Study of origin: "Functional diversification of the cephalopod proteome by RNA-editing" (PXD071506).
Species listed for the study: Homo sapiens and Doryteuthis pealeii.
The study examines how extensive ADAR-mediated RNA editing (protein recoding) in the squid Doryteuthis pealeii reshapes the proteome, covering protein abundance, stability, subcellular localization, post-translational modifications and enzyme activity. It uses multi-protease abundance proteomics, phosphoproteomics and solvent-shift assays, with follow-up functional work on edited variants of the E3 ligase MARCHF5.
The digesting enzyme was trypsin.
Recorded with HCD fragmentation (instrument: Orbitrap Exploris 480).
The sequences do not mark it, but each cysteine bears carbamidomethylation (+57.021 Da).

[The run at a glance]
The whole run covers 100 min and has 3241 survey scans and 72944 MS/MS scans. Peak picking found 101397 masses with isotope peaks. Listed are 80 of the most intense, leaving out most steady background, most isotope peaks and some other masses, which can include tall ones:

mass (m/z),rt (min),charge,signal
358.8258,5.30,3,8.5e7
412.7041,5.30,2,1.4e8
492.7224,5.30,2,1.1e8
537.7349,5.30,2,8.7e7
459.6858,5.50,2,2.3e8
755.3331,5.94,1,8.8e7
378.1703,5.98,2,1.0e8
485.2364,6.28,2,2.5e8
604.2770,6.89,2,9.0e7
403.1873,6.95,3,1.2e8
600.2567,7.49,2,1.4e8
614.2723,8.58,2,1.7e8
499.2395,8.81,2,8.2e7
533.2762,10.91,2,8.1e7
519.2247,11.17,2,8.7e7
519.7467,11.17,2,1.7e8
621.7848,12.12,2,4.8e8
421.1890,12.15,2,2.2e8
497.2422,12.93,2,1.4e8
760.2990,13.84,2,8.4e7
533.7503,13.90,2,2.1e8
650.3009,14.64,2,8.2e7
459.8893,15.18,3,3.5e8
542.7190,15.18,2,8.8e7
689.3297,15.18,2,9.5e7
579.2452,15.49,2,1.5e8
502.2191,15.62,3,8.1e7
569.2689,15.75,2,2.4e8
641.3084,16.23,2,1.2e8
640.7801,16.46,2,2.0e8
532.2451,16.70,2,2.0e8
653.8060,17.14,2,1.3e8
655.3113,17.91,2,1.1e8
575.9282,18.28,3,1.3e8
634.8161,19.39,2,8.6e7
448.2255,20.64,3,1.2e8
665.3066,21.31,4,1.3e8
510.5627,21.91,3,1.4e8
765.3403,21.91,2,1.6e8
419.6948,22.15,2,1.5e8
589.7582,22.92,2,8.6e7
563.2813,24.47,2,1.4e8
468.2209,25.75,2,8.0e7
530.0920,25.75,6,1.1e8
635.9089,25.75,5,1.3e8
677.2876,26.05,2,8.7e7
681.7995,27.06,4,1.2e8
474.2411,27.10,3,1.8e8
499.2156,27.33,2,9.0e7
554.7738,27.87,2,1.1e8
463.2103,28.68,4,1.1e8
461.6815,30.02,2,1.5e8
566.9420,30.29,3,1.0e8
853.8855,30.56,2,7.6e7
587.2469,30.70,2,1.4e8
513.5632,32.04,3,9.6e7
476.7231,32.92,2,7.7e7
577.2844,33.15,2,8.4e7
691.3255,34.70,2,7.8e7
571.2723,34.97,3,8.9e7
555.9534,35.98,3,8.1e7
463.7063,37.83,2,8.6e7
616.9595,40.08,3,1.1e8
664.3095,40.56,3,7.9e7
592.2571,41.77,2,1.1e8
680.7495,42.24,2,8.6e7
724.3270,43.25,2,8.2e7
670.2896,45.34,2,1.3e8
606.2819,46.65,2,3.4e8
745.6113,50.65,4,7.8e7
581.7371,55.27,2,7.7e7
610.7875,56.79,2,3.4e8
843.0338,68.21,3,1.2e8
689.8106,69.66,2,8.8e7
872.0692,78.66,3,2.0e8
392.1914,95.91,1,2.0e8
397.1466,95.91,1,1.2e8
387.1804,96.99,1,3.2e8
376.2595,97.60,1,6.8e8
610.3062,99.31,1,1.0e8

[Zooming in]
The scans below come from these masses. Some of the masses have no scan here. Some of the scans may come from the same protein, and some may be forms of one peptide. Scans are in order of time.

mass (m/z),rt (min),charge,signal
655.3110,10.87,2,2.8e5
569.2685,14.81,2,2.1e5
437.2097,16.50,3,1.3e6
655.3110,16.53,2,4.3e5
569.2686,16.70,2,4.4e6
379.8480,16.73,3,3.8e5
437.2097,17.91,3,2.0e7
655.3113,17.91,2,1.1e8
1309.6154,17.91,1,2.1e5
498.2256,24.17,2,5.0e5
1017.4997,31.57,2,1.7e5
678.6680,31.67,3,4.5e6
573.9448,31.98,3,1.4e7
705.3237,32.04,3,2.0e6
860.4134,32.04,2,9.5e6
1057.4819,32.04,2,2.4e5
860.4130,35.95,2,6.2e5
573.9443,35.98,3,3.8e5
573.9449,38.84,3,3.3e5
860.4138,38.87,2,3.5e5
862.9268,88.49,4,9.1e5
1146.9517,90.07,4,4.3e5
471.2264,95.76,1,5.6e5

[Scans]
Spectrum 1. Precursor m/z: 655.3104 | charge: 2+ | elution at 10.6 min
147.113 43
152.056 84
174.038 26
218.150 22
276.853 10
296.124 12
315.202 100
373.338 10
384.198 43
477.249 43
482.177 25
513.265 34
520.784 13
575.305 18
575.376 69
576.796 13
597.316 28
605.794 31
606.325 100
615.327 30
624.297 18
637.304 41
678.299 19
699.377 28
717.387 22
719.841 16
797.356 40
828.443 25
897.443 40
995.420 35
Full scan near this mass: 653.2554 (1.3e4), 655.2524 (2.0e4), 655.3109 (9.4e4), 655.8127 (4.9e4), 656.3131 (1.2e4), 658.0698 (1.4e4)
Peaks accounted for: 147.113 is y1, 218.150 is y2, 315.202 is y3, 384.198 is b4-H3PO4, 482.177 is b4, 513.265 is y5-H2O, 606.325 is prec-H3PO4^2, 678.299 is b6, 828.443 is y8, 897.443 is b9-H3PO4, 995.420 is b9
Likeliest peptide: SARS[Phospho]PVTSEPAK (confidence 0.80); S[Phospho]ARSPVTSEPAK (confidence 0.10)
From: Neurofilament protein (NF220, Q25388, Doryteuthis pealeii)

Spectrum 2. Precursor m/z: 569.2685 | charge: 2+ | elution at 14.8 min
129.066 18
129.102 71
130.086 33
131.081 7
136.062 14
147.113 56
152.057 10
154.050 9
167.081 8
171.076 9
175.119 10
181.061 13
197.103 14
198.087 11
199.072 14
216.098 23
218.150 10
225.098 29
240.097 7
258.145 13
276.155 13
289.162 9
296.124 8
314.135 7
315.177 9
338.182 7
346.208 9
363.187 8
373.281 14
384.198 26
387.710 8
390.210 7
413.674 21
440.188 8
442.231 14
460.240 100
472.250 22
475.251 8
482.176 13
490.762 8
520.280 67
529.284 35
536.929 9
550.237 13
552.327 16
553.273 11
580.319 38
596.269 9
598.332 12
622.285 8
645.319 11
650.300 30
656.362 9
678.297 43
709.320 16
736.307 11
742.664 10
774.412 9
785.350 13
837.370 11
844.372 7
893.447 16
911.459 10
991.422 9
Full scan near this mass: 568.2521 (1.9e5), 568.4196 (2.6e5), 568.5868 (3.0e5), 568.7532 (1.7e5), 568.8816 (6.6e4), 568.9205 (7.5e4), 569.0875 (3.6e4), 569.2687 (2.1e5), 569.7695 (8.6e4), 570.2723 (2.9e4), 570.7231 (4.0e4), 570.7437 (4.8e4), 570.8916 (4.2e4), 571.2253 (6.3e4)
Peaks accounted for: 129.102 is y1-H2O, 130.086 is y1-NH3, 131.081 is a2, 147.113 is y1, 258.145 is y2-H2O, 276.155 is y2, 296.124 is int. PSE-H2O, 314.135 is int. PSE, 315.177 is b3, 363.187 is y3, 384.198 is b4-H3PO4, 442.231 is y4-H2O, 460.240 is y4, 482.176 is b4, 520.280 is prec-H3PO4^2, 580.319 is b6-H3PO4, 650.300 is a6, 656.362 is y6, 678.297 is b6, 844.372 is b8-H2O, 893.447 is b9-H3PO4, 991.422 is b9
Likeliest peptide: SARS[Phospho]PVPSEK (confidence 0.98)
From: Neurofilament protein (NF220, Q25388, Doryteuthis pealeii)

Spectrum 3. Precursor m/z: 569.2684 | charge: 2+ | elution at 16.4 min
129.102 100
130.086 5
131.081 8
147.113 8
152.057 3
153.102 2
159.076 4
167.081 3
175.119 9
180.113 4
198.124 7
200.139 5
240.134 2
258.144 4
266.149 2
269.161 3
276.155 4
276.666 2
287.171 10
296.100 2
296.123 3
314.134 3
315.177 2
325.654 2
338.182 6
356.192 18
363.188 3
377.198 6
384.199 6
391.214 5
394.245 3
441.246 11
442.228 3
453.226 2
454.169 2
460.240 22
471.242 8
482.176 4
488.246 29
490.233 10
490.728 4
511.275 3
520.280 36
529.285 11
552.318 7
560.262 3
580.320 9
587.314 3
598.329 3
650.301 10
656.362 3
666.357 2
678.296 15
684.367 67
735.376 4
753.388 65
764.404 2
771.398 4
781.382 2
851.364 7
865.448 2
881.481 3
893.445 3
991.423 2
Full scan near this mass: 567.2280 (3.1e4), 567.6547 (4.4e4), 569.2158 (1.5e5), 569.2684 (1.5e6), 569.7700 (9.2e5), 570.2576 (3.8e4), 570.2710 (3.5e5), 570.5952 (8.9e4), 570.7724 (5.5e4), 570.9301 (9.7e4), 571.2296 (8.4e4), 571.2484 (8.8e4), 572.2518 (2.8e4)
The same precursor as scan 2, but 2 min later. Recurring here: scan 2's b4, b6, b9, y1, y2, y3, y4 and y6.
Peaks accounted for: 129.102 is y1-H2O, 130.086 is y1-NH3, 131.081 is a2, 147.113 is y1, 159.076 is b2, 258.144 is y2-H2O, 276.155 is y2, 296.123 is int. PSE-H2O, 314.134 is int. PSE, 315.177 is b3, 363.188 is y3, 384.199 is b4-H3PO4, 441.246 is y8-H3PO4^2, 442.228 is y4-H2O, 460.240 is y4, 482.176 is b4, 490.233 is y8^2, 520.280 is prec-H3PO4^2, 560.262 is prec-H2O^2, 580.320 is b6-H3PO4, 650.301 is a6, 656.362 is y6, 678.296 is b6, 764.404 is b8-H3PO4, 881.481 is y8-H3PO4, 893.445 is b9-H3PO4, 991.423 is b9
Likeliest peptide: SARS[Phospho]PVPSEK (confidence 0.99)
From: Neurofilament protein (NF220, Q25388, Doryteuthis pealeii)

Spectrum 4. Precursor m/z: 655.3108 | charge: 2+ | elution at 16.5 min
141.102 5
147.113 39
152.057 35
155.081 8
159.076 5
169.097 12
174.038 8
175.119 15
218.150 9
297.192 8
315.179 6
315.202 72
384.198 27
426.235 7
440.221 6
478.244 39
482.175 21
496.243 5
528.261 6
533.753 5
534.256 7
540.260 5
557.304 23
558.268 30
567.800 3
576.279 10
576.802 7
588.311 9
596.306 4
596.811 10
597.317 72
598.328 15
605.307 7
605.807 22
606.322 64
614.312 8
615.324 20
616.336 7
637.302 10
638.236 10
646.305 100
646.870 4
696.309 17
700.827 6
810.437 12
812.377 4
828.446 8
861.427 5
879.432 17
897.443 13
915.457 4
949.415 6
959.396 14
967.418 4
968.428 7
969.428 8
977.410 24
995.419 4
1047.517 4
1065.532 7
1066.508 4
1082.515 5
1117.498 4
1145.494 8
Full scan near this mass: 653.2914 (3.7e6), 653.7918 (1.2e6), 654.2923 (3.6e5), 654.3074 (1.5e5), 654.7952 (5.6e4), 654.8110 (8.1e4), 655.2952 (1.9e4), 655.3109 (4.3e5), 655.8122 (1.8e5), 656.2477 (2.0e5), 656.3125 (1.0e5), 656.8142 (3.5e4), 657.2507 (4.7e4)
Peaks accounted for: 141.102 is int. PA-CO, 147.113 is y1, 159.076 is b2, 169.097 is int. PA, 218.150 is y2, 297.192 is y3-H2O, 315.179 is b3, 315.202 is y3, 384.198 is b4-H3PO4, 426.235 is y4-H2O, 482.175 is b4, 576.279 is y10^2, 606.322 is prec-H3PO4^2, 614.312 is y6-H2O, 646.305 is prec-H2O^2, 810.437 is y8-H2O, 828.446 is y8, 897.443 is b9-H3PO4, 967.418 is a9, 977.410 is b9-H2O, 995.419 is b9, 1065.532 is b11-H3PO4, 1145.494 is b11-H2O
Likeliest peptide: SARS[Phospho]PVTSEPAK (confidence 0.90); SARSPVT[Phospho]SEPAK (confidence 0.05)
From: Neurofilament protein (NF220, Q25388, Doryteuthis pealeii)

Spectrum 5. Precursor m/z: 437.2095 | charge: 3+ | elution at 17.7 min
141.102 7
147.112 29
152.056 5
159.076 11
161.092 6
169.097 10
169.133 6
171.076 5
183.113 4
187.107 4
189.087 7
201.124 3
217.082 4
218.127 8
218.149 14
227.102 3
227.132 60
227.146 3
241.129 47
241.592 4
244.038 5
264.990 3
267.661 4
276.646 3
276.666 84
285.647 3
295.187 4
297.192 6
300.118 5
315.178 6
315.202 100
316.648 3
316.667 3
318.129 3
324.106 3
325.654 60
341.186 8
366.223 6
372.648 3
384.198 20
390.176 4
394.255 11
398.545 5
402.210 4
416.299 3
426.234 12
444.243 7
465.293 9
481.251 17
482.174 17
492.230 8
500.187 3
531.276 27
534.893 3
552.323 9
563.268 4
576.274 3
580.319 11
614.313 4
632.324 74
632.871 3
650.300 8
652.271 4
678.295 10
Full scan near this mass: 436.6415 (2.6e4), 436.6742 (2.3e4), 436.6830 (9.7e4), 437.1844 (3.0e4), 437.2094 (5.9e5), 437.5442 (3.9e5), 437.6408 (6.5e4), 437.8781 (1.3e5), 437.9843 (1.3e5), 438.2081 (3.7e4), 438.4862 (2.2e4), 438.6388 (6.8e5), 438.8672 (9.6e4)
The same neutral mass as scan 4, in a different charge state. Shared peaks include scan 4's b2, b3, b4, y1, y2, y3 and y10^2.
Peaks accounted for: 141.102 is int. PA-CO, 147.112 is y1, 159.076 is b2, 161.092 is int. TS-CO, 169.097 is int. PA, 171.076 is int. TS-H2O, 189.087 is int. TS, 201.124 is y2-NH3, 217.082 is int. SE, 218.149 is y2, 227.102 is int. EP, 241.129 is b5-H3PO4^2, 241.592 is b4^2, 297.192 is y3-H2O, 300.118 is int. TSE-H2O, 315.178 is b3, 315.202 is y3, 316.667 is y6^2, 318.129 is int. TSE, 324.106 is int. RS[Phospho], 341.186 is b7-H3PO4^2, 384.198 is b4-H3PO4, 390.176 is b7^2, 426.234 is y4-H2O, 444.243 is y4, 481.251 is b5-H3PO4, 482.174 is b4, 531.276 is y5, 576.274 is y10^2, 580.319 is b6-H3PO4, 614.313 is y6-H2O, 632.324 is y6, 650.300 is a6, 678.295 is b6
Likeliest peptide: SARS[Phospho]PVTSEPAK (confidence 0.99)
From: Neurofilament protein (NF220, Q25388, Doryteuthis pealeii)

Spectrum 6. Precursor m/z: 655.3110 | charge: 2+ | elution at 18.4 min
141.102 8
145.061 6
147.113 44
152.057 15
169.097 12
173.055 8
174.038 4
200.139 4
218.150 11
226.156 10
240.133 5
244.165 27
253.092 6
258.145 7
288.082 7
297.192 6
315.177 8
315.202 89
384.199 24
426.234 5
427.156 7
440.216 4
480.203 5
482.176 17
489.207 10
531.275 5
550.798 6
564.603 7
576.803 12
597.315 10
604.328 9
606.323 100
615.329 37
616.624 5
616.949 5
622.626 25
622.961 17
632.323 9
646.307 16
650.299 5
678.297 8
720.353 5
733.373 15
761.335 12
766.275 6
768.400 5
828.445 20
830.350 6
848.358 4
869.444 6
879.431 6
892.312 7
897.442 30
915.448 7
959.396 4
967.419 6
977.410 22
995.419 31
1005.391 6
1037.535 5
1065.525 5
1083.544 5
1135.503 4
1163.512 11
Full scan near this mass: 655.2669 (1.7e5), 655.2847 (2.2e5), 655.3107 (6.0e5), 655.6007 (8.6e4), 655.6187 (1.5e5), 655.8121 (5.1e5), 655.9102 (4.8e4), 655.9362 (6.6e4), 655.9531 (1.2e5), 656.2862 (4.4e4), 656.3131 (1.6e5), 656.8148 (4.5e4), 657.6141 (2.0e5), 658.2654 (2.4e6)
The same precursor as scan 4, but 2 min later. Shared peaks include scan 4's b3, b4, b9, y1, y2, y3 and y8.
Peaks accounted for: 141.102 is int. PA-CO, 147.113 is y1, 169.097 is int. PA, 200.139 is y2-H2O, 218.150 is y2, 297.192 is y3-H2O, 315.177 is b3, 315.202 is y3, 384.199 is b4-H3PO4, 426.234 is y4-H2O, 482.176 is b4, 489.207 is b9-H2O^2, 531.275 is y5, 606.323 is prec-H3PO4^2, 632.323 is y6, 646.307 is prec-H2O^2, 650.299 is a6, 678.297 is b6, 761.335 is b7-H2O, 768.400 is b8-H3PO4, 828.445 is y8, 848.358 is b8-H2O, 897.442 is b9-H3PO4, 967.419 is a9, 977.410 is b9-H2O, 995.419 is b9, 1065.525 is b11-H3PO4, 1163.512 is b11
Likeliest peptide: SARS[Phospho]PVTSEPAK (confidence 0.99)
From: Neurofilament protein (NF220, Q25388, Doryteuthis pealeii)

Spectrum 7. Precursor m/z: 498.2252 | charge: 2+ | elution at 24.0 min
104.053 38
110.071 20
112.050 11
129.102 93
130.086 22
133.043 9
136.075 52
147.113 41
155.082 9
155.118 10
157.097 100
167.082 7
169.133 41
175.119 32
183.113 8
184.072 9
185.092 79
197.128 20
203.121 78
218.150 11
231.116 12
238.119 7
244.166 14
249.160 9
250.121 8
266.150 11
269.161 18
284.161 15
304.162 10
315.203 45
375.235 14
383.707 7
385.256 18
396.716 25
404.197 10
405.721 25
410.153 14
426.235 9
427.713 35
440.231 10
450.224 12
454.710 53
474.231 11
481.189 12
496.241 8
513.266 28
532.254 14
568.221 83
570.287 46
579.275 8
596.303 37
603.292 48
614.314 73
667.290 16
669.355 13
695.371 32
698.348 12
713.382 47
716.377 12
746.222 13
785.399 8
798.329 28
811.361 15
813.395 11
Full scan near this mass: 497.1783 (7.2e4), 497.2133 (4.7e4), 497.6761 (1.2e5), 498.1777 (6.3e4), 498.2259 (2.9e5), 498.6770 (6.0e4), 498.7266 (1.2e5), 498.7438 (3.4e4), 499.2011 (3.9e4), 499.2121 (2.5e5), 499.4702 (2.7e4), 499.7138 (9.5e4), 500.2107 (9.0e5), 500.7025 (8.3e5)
Compared with scan 5, the neutral mass is about 314.17 Da lighter. Recurring here: that scan's y1, y2 and y3.
Peaks accounted for: 129.102 is y1-H2O, 130.086 is y1-NH3, 147.113 is y1, 157.097 is a2, 167.082 is b2-H2O, 185.092 is b2, 218.150 is y2, 266.150 is b3-H2O, 284.161 is b3, 315.203 is y3, 405.721 is y8-H3PO4^2, 426.235 is y4-H2O, 454.710 is y8^2, 513.266 is y5-H3PO4, 614.314 is y6-H3PO4, 713.382 is y7-H3PO4, 811.361 is y7
Likeliest peptide: SPVTS[Phospho]EPAK (confidence 0.95)
From: Neurofilament protein (NF220, Q25388, Doryteuthis pealeii)

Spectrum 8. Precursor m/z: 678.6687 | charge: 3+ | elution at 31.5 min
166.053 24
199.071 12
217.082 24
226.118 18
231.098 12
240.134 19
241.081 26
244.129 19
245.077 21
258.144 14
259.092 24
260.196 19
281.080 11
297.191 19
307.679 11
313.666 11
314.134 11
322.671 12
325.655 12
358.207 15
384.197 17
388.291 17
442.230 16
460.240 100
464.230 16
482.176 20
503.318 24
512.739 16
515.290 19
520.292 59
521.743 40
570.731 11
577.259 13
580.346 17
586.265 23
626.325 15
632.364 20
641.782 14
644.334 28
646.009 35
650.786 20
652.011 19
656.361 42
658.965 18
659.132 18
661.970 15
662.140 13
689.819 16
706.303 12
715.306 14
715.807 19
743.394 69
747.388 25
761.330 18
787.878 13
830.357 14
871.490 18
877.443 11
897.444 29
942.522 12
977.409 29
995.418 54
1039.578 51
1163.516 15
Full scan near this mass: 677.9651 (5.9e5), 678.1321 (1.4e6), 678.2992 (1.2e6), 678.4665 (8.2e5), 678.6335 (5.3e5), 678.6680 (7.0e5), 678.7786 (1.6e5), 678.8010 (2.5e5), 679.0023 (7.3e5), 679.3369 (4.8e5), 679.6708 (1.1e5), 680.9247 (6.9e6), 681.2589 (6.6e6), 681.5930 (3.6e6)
Against scan 6, this peptide measures about 724.38 Da heavier. Recurring here: that scan's b4, b9 and b11. Moved by the same mass: that scan's y1 to 871.490 (y8 here), y2 to 942.522 (y9 here), y3 to 1039.578 (y10 here).
Peaks accounted for: 199.071 is int. SE-H2O, 217.082 is int. SE, 258.144 is y2-H2O, 297.191 is int. PAK, 314.134 is int. SEP, 384.197 is b4-H3PO4, 442.230 is y4-H2O, 460.240 is y4, 482.176 is b4, 520.292 is y10^2, 580.346 is int. PAKSPV, 646.009 is prec-H3PO4^3, 656.361 is y6, 689.819 is b13^2, 743.394 is y7, 761.330 is b7-H2O, 787.878 is b15^2, 871.490 is y8, 897.444 is b9-H3PO4, 942.522 is y9, 977.409 is b9-H2O, 995.418 is b9, 1039.578 is y10, 1163.516 is b11
Likeliest peptide: SARS[Phospho]PVTSEPAKSPVPSEK (confidence 0.65); S[Phospho]ARSPVTSEPAKSPVPSEK (confidence 0.25)
From: Neurofilament protein (NF220, Q25388, Doryteuthis pealeii)

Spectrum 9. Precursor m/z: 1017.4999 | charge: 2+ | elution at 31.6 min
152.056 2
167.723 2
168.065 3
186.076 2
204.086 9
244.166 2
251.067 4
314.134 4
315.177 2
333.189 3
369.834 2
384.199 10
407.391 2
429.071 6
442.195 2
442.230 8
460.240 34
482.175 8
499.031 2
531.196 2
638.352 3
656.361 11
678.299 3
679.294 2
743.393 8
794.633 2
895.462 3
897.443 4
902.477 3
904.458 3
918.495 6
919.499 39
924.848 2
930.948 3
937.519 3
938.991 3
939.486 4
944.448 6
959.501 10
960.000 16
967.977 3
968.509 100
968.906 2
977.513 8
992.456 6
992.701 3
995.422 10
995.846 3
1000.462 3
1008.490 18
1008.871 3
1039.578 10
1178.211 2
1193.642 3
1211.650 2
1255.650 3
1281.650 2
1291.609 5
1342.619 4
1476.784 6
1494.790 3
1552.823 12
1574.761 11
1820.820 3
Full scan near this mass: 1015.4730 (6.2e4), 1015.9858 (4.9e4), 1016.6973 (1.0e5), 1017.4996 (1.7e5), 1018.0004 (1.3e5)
Compared with scan 6, this peptide measures about 724.38 Da heavier. Recurring here: scan 6's b3, b4, b6 and b9. Moved by the same mass: scan 6's y3 to 1039.578 (y10 here), y5 to 1255.650 (y12 here), y8 to 1552.823 (y15 here).
Peaks accounted for: 314.134 is int. SEP, 315.177 is b3, 384.199 is b4-H3PO4, 442.230 is y4-H2O, 460.240 is y4, 482.175 is b4, 638.352 is y6-H2O, 656.361 is y6, 678.299 is b6, 743.393 is y7, 895.462 is b18-H3PO4^2, 897.443 is b9-H3PO4, 944.448 is b18^2, 968.509 is prec-H3PO4^2, 995.422 is b9, 1008.490 is prec-H2O^2, 1039.578 is y10, 1255.650 is y12, 1291.609 is b12, 1476.784 is b15-H3PO4, 1552.823 is y15, 1574.761 is b15
Likeliest peptide: SARS[Phospho]PVTSEPAKSPVPSEK (confidence 0.98)
From: Neurofilament protein (NF220, Q25388, Doryteuthis pealeii)

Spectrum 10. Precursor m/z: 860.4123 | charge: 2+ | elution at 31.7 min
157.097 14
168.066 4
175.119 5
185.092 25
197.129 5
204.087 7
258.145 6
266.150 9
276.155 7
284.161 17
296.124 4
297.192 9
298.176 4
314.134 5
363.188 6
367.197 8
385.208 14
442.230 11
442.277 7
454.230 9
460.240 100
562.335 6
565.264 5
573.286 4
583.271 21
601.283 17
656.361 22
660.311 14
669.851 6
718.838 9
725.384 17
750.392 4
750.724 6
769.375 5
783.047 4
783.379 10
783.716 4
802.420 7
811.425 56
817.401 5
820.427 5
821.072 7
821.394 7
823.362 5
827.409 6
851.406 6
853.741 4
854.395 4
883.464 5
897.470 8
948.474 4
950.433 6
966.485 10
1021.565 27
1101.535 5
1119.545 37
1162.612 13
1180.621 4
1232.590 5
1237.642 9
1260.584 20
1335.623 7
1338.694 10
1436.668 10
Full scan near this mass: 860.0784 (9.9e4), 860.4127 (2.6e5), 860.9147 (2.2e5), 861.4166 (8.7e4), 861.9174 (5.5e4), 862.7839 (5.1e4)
Compared with scan 9, the neutral mass is about 314.18 Da lighter. Recurring here: scan 9's y4 and y6. Moved by the same mass: scan 9's b15 to 1260.584 (b12 here).
Peaks accounted for: 157.097 is a2, 185.092 is b2, 197.129 is int. PV, 258.145 is y2-H2O, 266.150 is b3-H2O, 276.155 is y2, 284.161 is b3, 296.124 is int. SEP-H2O, 297.192 is int. PAK, 298.176 is int. PVT, 314.134 is int. SEP, 363.188 is y3, 367.197 is b4-H2O, 385.208 is b4, 442.230 is y4-H2O, 454.230 is b5-H2O, 460.240 is y4, 573.286 is a6, 583.271 is b6-H2O, 601.283 is b6, 656.361 is y6, 660.311 is int. PAKS[Phospho]PV, 669.851 is y13-H3PO4^2, 718.838 is y13^2, 725.384 is y7-H3PO4, 769.375 is b8, 811.425 is prec-H3PO4^2, 823.362 is y7, 851.406 is prec-H2O^2, 897.470 is b9, 966.485 is b10-H3PO4, 1021.565 is y10-H3PO4, 1101.535 is y10-H2O, 1119.545 is y10, 1162.612 is b12-H3PO4, 1232.590 is a12, 1237.642 is y12-H3PO4, 1260.584 is b12, 1335.623 is y12, 1338.694 is y13-H3PO4, 1436.668 is y13
Likeliest peptide: SPVTSEPAKS[Phospho]PVPSEK (confidence 0.99)
From: Neurofilament protein (NF220, Q25388, Doryteuthis pealeii)

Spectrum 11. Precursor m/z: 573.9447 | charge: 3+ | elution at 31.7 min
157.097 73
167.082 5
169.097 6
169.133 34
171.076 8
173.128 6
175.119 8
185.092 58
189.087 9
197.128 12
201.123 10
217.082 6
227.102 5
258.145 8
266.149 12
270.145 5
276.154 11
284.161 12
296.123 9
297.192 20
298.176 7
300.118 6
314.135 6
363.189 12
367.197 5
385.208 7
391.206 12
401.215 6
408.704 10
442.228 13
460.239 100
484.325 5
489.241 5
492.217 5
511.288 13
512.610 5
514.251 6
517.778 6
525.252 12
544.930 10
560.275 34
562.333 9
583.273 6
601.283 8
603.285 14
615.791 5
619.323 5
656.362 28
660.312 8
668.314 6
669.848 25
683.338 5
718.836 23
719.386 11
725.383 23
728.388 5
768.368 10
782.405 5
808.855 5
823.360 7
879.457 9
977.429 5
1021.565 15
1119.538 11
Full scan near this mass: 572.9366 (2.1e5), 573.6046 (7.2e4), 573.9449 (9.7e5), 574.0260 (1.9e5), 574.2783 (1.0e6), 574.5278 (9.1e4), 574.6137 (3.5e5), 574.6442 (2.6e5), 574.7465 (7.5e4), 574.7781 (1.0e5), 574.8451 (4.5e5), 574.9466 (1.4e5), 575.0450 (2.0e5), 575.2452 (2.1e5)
The same neutral mass as scan 10, at another charge and at about the same time. Shared peaks include scan 10's b6, y2, y3, y4, y6, y7, y10 and y13^2.
Peaks accounted for: 157.097 is a2, 167.082 is b2-H2O, 169.097 is int. PA, 169.133 is int. PV-CO, 171.076 is int. TS-H2O, 173.128 is int. VT-CO, 185.092 is b2, 189.087 is int. TS, 197.128 is int. PV, 201.123 is int. VT, 217.082 is int. SE, 227.102 is int. EP, 258.145 is y2-H2O, 266.149 is b3-H2O, 276.154 is y2, 284.161 is b3, 296.123 is int. SEP-H2O, 297.192 is int. PAK, 298.176 is int. PVT, 314.135 is int. SEP, 363.189 is y3, 367.197 is b4-H2O, 385.208 is b4, 442.228 is y4-H2O, 460.239 is y4, 511.288 is y10-H3PO4^2, 514.251 is int. PVTSE, 544.930 is y15^3, 560.275 is y10^2, 583.273 is b6-H2O, 601.283 is b6, 615.791 is y11-H2O^2, 619.323 is y12-H3PO4^2, 656.362 is y6, 660.312 is int. PAKS[Phospho]PV, 668.314 is y12^2, 669.848 is y13-H3PO4^2, 718.836 is y13^2, 719.386 is y14-H3PO4^2, 725.383 is y7-H3PO4, 768.368 is y14^2, 823.360 is y7, 879.457 is b9-H2O, 1021.565 is y10-H3PO4, 1119.538 is y10
Likeliest peptide: SPVTSEPAKS[Phospho]PVPSEK (confidence 0.99)
From: Neurofilament protein (NF220, Q25388, Doryteuthis pealeii)

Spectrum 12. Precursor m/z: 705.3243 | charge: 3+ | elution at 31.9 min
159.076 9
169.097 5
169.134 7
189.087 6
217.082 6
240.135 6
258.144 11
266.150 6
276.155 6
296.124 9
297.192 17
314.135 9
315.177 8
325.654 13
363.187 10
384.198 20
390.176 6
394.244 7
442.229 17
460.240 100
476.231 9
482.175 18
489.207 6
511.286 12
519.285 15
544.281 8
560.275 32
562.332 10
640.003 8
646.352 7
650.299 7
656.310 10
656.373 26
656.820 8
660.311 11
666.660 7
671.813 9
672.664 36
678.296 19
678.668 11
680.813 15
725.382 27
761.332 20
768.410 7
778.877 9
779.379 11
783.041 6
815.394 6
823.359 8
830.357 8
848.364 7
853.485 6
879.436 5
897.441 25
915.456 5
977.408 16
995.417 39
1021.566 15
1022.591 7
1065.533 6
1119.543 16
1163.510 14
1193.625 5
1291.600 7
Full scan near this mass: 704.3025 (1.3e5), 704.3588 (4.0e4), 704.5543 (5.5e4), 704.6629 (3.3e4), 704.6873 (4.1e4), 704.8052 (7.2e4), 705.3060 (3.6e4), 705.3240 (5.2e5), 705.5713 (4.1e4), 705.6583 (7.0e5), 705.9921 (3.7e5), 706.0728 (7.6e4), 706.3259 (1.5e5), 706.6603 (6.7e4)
Compared with scan 9, this peptide measures about 79.97 Da heavier. Recurring here: scan 9's b3, b4, b6, b9, b12 and y4. Moved by the same mass: that scan's y7 to 823.359, y10 to 1119.543.
Peaks accounted for: 159.076 is b2, 169.097 is int. PA, 189.087 is int. TS, 217.082 is int. SE, 258.144 is y2-H2O, 276.155 is y2, 296.124 is int. SEP-H2O, 297.192 is int. PAK, 314.135 is int. SEP, 315.177 is b3, 363.187 is y3, 384.198 is b4-H3PO4, 390.176 is b7^2, 442.229 is y4-H2O, 460.240 is y4, 476.231 is y8^2, 482.175 is b4, 489.207 is b9-H2O^2, 511.286 is y10-H3PO4^2, 560.275 is y10^2, 650.299 is a6, 660.311 is int. PAKS[Phospho]PV, 672.664 is prec-H3PO4^3, 678.296 is b6, 680.813 is b13-H3PO4^2, 725.382 is y7-H3PO4, 761.332 is b7-H2O, 778.877 is b15-H3PO4^2, 779.379 is b15-H3PO4^2 13C, 823.359 is y7, 848.364 is b8-H2O, 897.441 is b9-H3PO4, 977.408 is b9-H2O, 995.417 is b9, 1021.566 is y10-H3PO4, 1065.533 is b11-H3PO4, 1119.543 is y10, 1163.510 is b11, 1193.625 is b12-H3PO4, 1291.600 is b12
Likeliest peptide: SARS[Phospho]PVTSEPAKS[Phospho]PVPSEK (confidence 0.98)
From: Neurofilament protein (NF220, Q25388, Doryteuthis pealeii)

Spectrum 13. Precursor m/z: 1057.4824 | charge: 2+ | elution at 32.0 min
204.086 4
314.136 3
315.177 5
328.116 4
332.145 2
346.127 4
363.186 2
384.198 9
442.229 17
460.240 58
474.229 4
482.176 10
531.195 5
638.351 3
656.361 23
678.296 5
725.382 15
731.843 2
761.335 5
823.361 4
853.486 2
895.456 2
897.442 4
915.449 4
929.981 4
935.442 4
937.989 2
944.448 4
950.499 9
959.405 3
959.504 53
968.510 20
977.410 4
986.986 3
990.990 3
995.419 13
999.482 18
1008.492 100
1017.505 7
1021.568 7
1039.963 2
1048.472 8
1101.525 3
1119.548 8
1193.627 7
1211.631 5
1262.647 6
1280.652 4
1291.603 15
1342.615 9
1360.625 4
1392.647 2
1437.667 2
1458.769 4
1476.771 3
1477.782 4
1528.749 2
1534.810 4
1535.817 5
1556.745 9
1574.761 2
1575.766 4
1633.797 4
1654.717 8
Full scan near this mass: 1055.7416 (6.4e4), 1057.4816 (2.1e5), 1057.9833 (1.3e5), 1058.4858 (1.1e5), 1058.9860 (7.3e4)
Same neutral mass as scan 12, in a different charge state and at about the same time. The peaks in common include that scan's b4, b6, b9, b12, y3, y4, y7 and y10.
Peaks accounted for: 314.136 is int. SEP, 315.177 is b3, 363.186 is y3, 384.198 is b4-H3PO4, 442.229 is y4-H2O, 460.240 is y4, 482.176 is b4, 638.351 is y6-H2O, 656.361 is y6, 678.296 is b6, 725.382 is y7-H3PO4, 761.335 is b7-H2O, 823.361 is y7, 897.442 is b9-H3PO4, 935.442 is b18-H3PO4^2, 977.410 is b9-H2O, 995.419 is b9, 1008.492 is prec-H3PO4^2, 1021.568 is y10-H3PO4, 1048.472 is prec-H2O^2, 1101.525 is y10-H2O, 1119.548 is y10, 1193.627 is b12-H3PO4, 1291.603 is b12, 1360.625 is b13-H3PO4, 1534.810 is y15-H3PO4, 1535.817 is y15-H3PO4 13C, 1556.745 is b15-H3PO4, 1654.717 is b15
Likeliest peptide: SARS[Phospho]PVTSEPAKS[Phospho]PVPSEK (confidence 0.98)
From: Neurofilament protein (NF220, Q25388, Doryteuthis pealeii)

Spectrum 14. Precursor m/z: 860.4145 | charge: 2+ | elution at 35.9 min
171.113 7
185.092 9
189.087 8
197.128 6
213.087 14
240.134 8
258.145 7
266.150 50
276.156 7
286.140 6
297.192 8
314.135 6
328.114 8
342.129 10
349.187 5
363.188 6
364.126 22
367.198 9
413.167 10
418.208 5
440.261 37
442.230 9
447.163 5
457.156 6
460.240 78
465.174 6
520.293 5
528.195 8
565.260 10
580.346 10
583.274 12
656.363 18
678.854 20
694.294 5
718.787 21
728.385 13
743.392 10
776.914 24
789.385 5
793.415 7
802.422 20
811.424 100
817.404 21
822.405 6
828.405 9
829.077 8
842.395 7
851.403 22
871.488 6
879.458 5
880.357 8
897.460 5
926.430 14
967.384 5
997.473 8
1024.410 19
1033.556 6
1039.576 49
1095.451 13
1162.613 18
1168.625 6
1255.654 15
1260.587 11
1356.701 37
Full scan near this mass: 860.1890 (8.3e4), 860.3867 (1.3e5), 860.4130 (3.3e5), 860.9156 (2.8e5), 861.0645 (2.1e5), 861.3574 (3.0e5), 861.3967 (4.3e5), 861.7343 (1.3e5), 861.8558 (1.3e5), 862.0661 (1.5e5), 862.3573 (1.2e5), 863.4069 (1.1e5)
Same neutral mass as scan 11, at another charge, but 4 min later. A modification may sit on another residue here, which would move the fragments between the two sites. Shared peaks include that scan's y2, y3, y4 and y6.
Peaks accounted for: 185.092 is int. SP, 189.087 is int. TS, 197.128 is int. PV, 258.145 is y2-H2O, 266.150 is b3-H3PO4, 276.156 is y2, 297.192 is int. PAK, 314.135 is int. SEP, 363.188 is y3, 364.126 is b3, 367.198 is b4-H3PO4, 442.230 is y4-H2O, 447.163 is b4-H2O, 460.240 is y4, 465.174 is b4, 520.293 is y10^2, 580.346 is int. PAKSPV, 583.274 is b6-H3PO4, 656.363 is y6, 678.854 is y13^2, 728.385 is y14^2, 743.392 is y7, 776.914 is y15^2, 811.424 is prec-H3PO4^2, 851.403 is prec-H2O^2, 871.488 is y8, 879.458 is b9-H3PO4, 1039.576 is y10, 1162.613 is b12-H3PO4, 1168.625 is y11, 1255.654 is y12, 1260.587 is b12, 1356.701 is y13
Likeliest peptide: S[Phospho]PVTSEPAKSPVPSEK (confidence 0.99)
From: Neurofilament protein (NF220, Q25388, Doryteuthis pealeii)

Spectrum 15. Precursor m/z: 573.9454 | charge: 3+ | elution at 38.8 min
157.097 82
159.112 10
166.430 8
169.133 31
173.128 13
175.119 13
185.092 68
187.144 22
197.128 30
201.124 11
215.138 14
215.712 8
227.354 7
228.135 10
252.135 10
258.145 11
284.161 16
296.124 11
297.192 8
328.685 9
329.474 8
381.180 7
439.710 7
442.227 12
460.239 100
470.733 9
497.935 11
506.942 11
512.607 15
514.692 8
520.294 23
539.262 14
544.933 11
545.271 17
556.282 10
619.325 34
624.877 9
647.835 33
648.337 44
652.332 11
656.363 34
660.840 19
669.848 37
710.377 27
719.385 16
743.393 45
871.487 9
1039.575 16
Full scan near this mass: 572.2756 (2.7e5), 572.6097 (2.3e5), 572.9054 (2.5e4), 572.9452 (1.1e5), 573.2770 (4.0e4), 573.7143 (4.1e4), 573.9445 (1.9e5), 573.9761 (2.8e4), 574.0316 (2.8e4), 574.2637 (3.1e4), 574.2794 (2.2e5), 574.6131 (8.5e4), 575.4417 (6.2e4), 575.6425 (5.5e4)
The same neutral mass as scan 14, at another charge, but 3 min later. A modification may sit on another residue here, which would move the fragments between the two sites. Recurring here: scan 14's y4, y6, y7, y8, y10 and y10^2.
Peaks accounted for: 157.097 is a2, 169.133 is int. PV-CO, 173.128 is int. VT-CO, 185.092 is b2, 197.128 is int. PV, 201.124 is int. VT, 258.145 is y2-H2O, 284.161 is b3, 297.192 is int. PAK, 328.685 is y6^2, 442.227 is y4-H2O, 460.239 is y4, 520.294 is y10^2, 544.933 is y15^3, 545.271 is y15^3 13C, 619.325 is y12-H3PO4^2, 656.363 is y6, 669.848 is y13-H3PO4^2, 719.385 is y14-H3PO4^2, 743.393 is y7, 871.487 is y8, 1039.575 is y10
Likeliest peptide: SPVTS[Phospho]EPAKSPVPSEK (confidence 0.95)
From: Neurofilament protein (NF220, Q25388, Doryteuthis pealeii)

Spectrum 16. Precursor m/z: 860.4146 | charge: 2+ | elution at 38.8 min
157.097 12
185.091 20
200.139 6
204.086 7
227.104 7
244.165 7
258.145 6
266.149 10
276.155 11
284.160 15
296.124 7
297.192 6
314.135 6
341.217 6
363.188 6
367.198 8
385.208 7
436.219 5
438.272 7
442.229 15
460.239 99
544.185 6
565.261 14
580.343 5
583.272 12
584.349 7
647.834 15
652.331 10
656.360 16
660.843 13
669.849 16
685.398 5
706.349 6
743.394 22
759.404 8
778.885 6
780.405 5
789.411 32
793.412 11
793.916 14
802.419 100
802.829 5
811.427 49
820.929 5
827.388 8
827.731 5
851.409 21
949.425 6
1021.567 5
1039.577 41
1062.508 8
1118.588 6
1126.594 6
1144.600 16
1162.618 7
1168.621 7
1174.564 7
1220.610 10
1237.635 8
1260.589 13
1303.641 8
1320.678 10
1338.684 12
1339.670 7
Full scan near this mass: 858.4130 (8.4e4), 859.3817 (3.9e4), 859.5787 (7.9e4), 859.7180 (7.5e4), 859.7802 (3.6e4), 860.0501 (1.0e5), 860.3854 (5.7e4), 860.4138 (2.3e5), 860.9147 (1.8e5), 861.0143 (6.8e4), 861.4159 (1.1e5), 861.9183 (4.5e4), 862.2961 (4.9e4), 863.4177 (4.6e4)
The same precursor as scan 14, but 3 min later. A modification may sit on another residue here, which would move the fragments between the two sites. The peaks in common include that scan's b12, y2, y3, y4, y6, y7, y10 and y11.
Peaks accounted for: 157.097 is a2, 185.091 is b2, 200.139 is int. AK, 227.104 is int. EP, 258.145 is y2-H2O, 266.149 is b3-H2O, 276.155 is y2, 284.160 is b3, 296.124 is int. PSE-H2O, 297.192 is int. PAK, 314.135 is int. PSE, 363.188 is y3, 367.198 is b4-H2O, 385.208 is b4, 442.229 is y4-H2O, 460.239 is y4, 580.343 is int. PAKSPV, 583.272 is b6-H3PO4, 656.360 is y6, 669.849 is y13-H3PO4^2, 743.394 is y7, 811.427 is prec-H3PO4^2, 851.409 is prec-H2O^2, 1021.567 is y10-H2O, 1039.577 is y10, 1162.618 is b12-H3PO4, 1168.621 is y11, 1237.635 is y12-H3PO4, 1260.589 is b12, 1338.684 is y13-H3PO4
Likeliest peptide: SPVTS[Phospho]EPAKSPVPSEK (confidence 0.95)
From: Neurofilament protein (NF220, Q25388, Doryteuthis pealeii)

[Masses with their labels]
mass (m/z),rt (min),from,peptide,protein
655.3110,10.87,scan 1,SARS[Phospho]PVTSEPAK (site uncertain),NF220
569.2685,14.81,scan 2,SARS[Phospho]PVPSEK,NF220
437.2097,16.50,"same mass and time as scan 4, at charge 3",SARS[Phospho]PVTSEPAK (site uncertain),NF220
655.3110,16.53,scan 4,SARS[Phospho]PVTSEPAK (site uncertain),NF220
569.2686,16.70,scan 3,SARS[Phospho]PVPSEK,NF220
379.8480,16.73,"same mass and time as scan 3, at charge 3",SARS[Phospho]PVPSEK,NF220
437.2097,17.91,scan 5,SARS[Phospho]PVTSEPAK,NF220
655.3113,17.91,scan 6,SARS[Phospho]PVTSEPAK,NF220
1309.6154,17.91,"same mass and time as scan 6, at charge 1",SARS[Phospho]PVTSEPAK,NF220
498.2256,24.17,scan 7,SPVTS[Phospho]EPAK,NF220
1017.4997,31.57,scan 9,SARS[Phospho]PVTSEPAKSPVPSEK,NF220
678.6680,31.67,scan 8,SARS[Phospho]PVTSEPAKSPVPSEK (site uncertain),NF220
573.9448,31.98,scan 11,SPVTSEPAKS[Phospho]PVPSEK,NF220
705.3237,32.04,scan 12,SARS[Phospho]PVTSEPAKS[Phospho]PVPSEK,NF220
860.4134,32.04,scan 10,SPVTSEPAKS[Phospho]PVPSEK,NF220
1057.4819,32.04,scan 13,SARS[Phospho]PVTSEPAKS[Phospho]PVPSEK,NF220
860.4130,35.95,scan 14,S[Phospho]PVTSEPAKSPVPSEK,NF220
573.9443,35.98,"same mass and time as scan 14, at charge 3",S[Phospho]PVTSEPAKSPVPSEK,NF220
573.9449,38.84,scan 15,SPVTS[Phospho]EPAKSPVPSEK,NF220
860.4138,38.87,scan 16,SPVTS[Phospho]EPAKSPVPSEK,NF220
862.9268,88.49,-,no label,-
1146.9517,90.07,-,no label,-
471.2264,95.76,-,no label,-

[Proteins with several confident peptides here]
- Scans 1, 2, 3, 4, 5, 6, 7, 8, 9, 10, 11, 12, 13, 14, 15 and 16: 5 peptides of Neurofilament protein (NF220, Q25388, Doryteuthis pealeii). These scans cover residues 933-942 and 948-966 of its 1200 residues.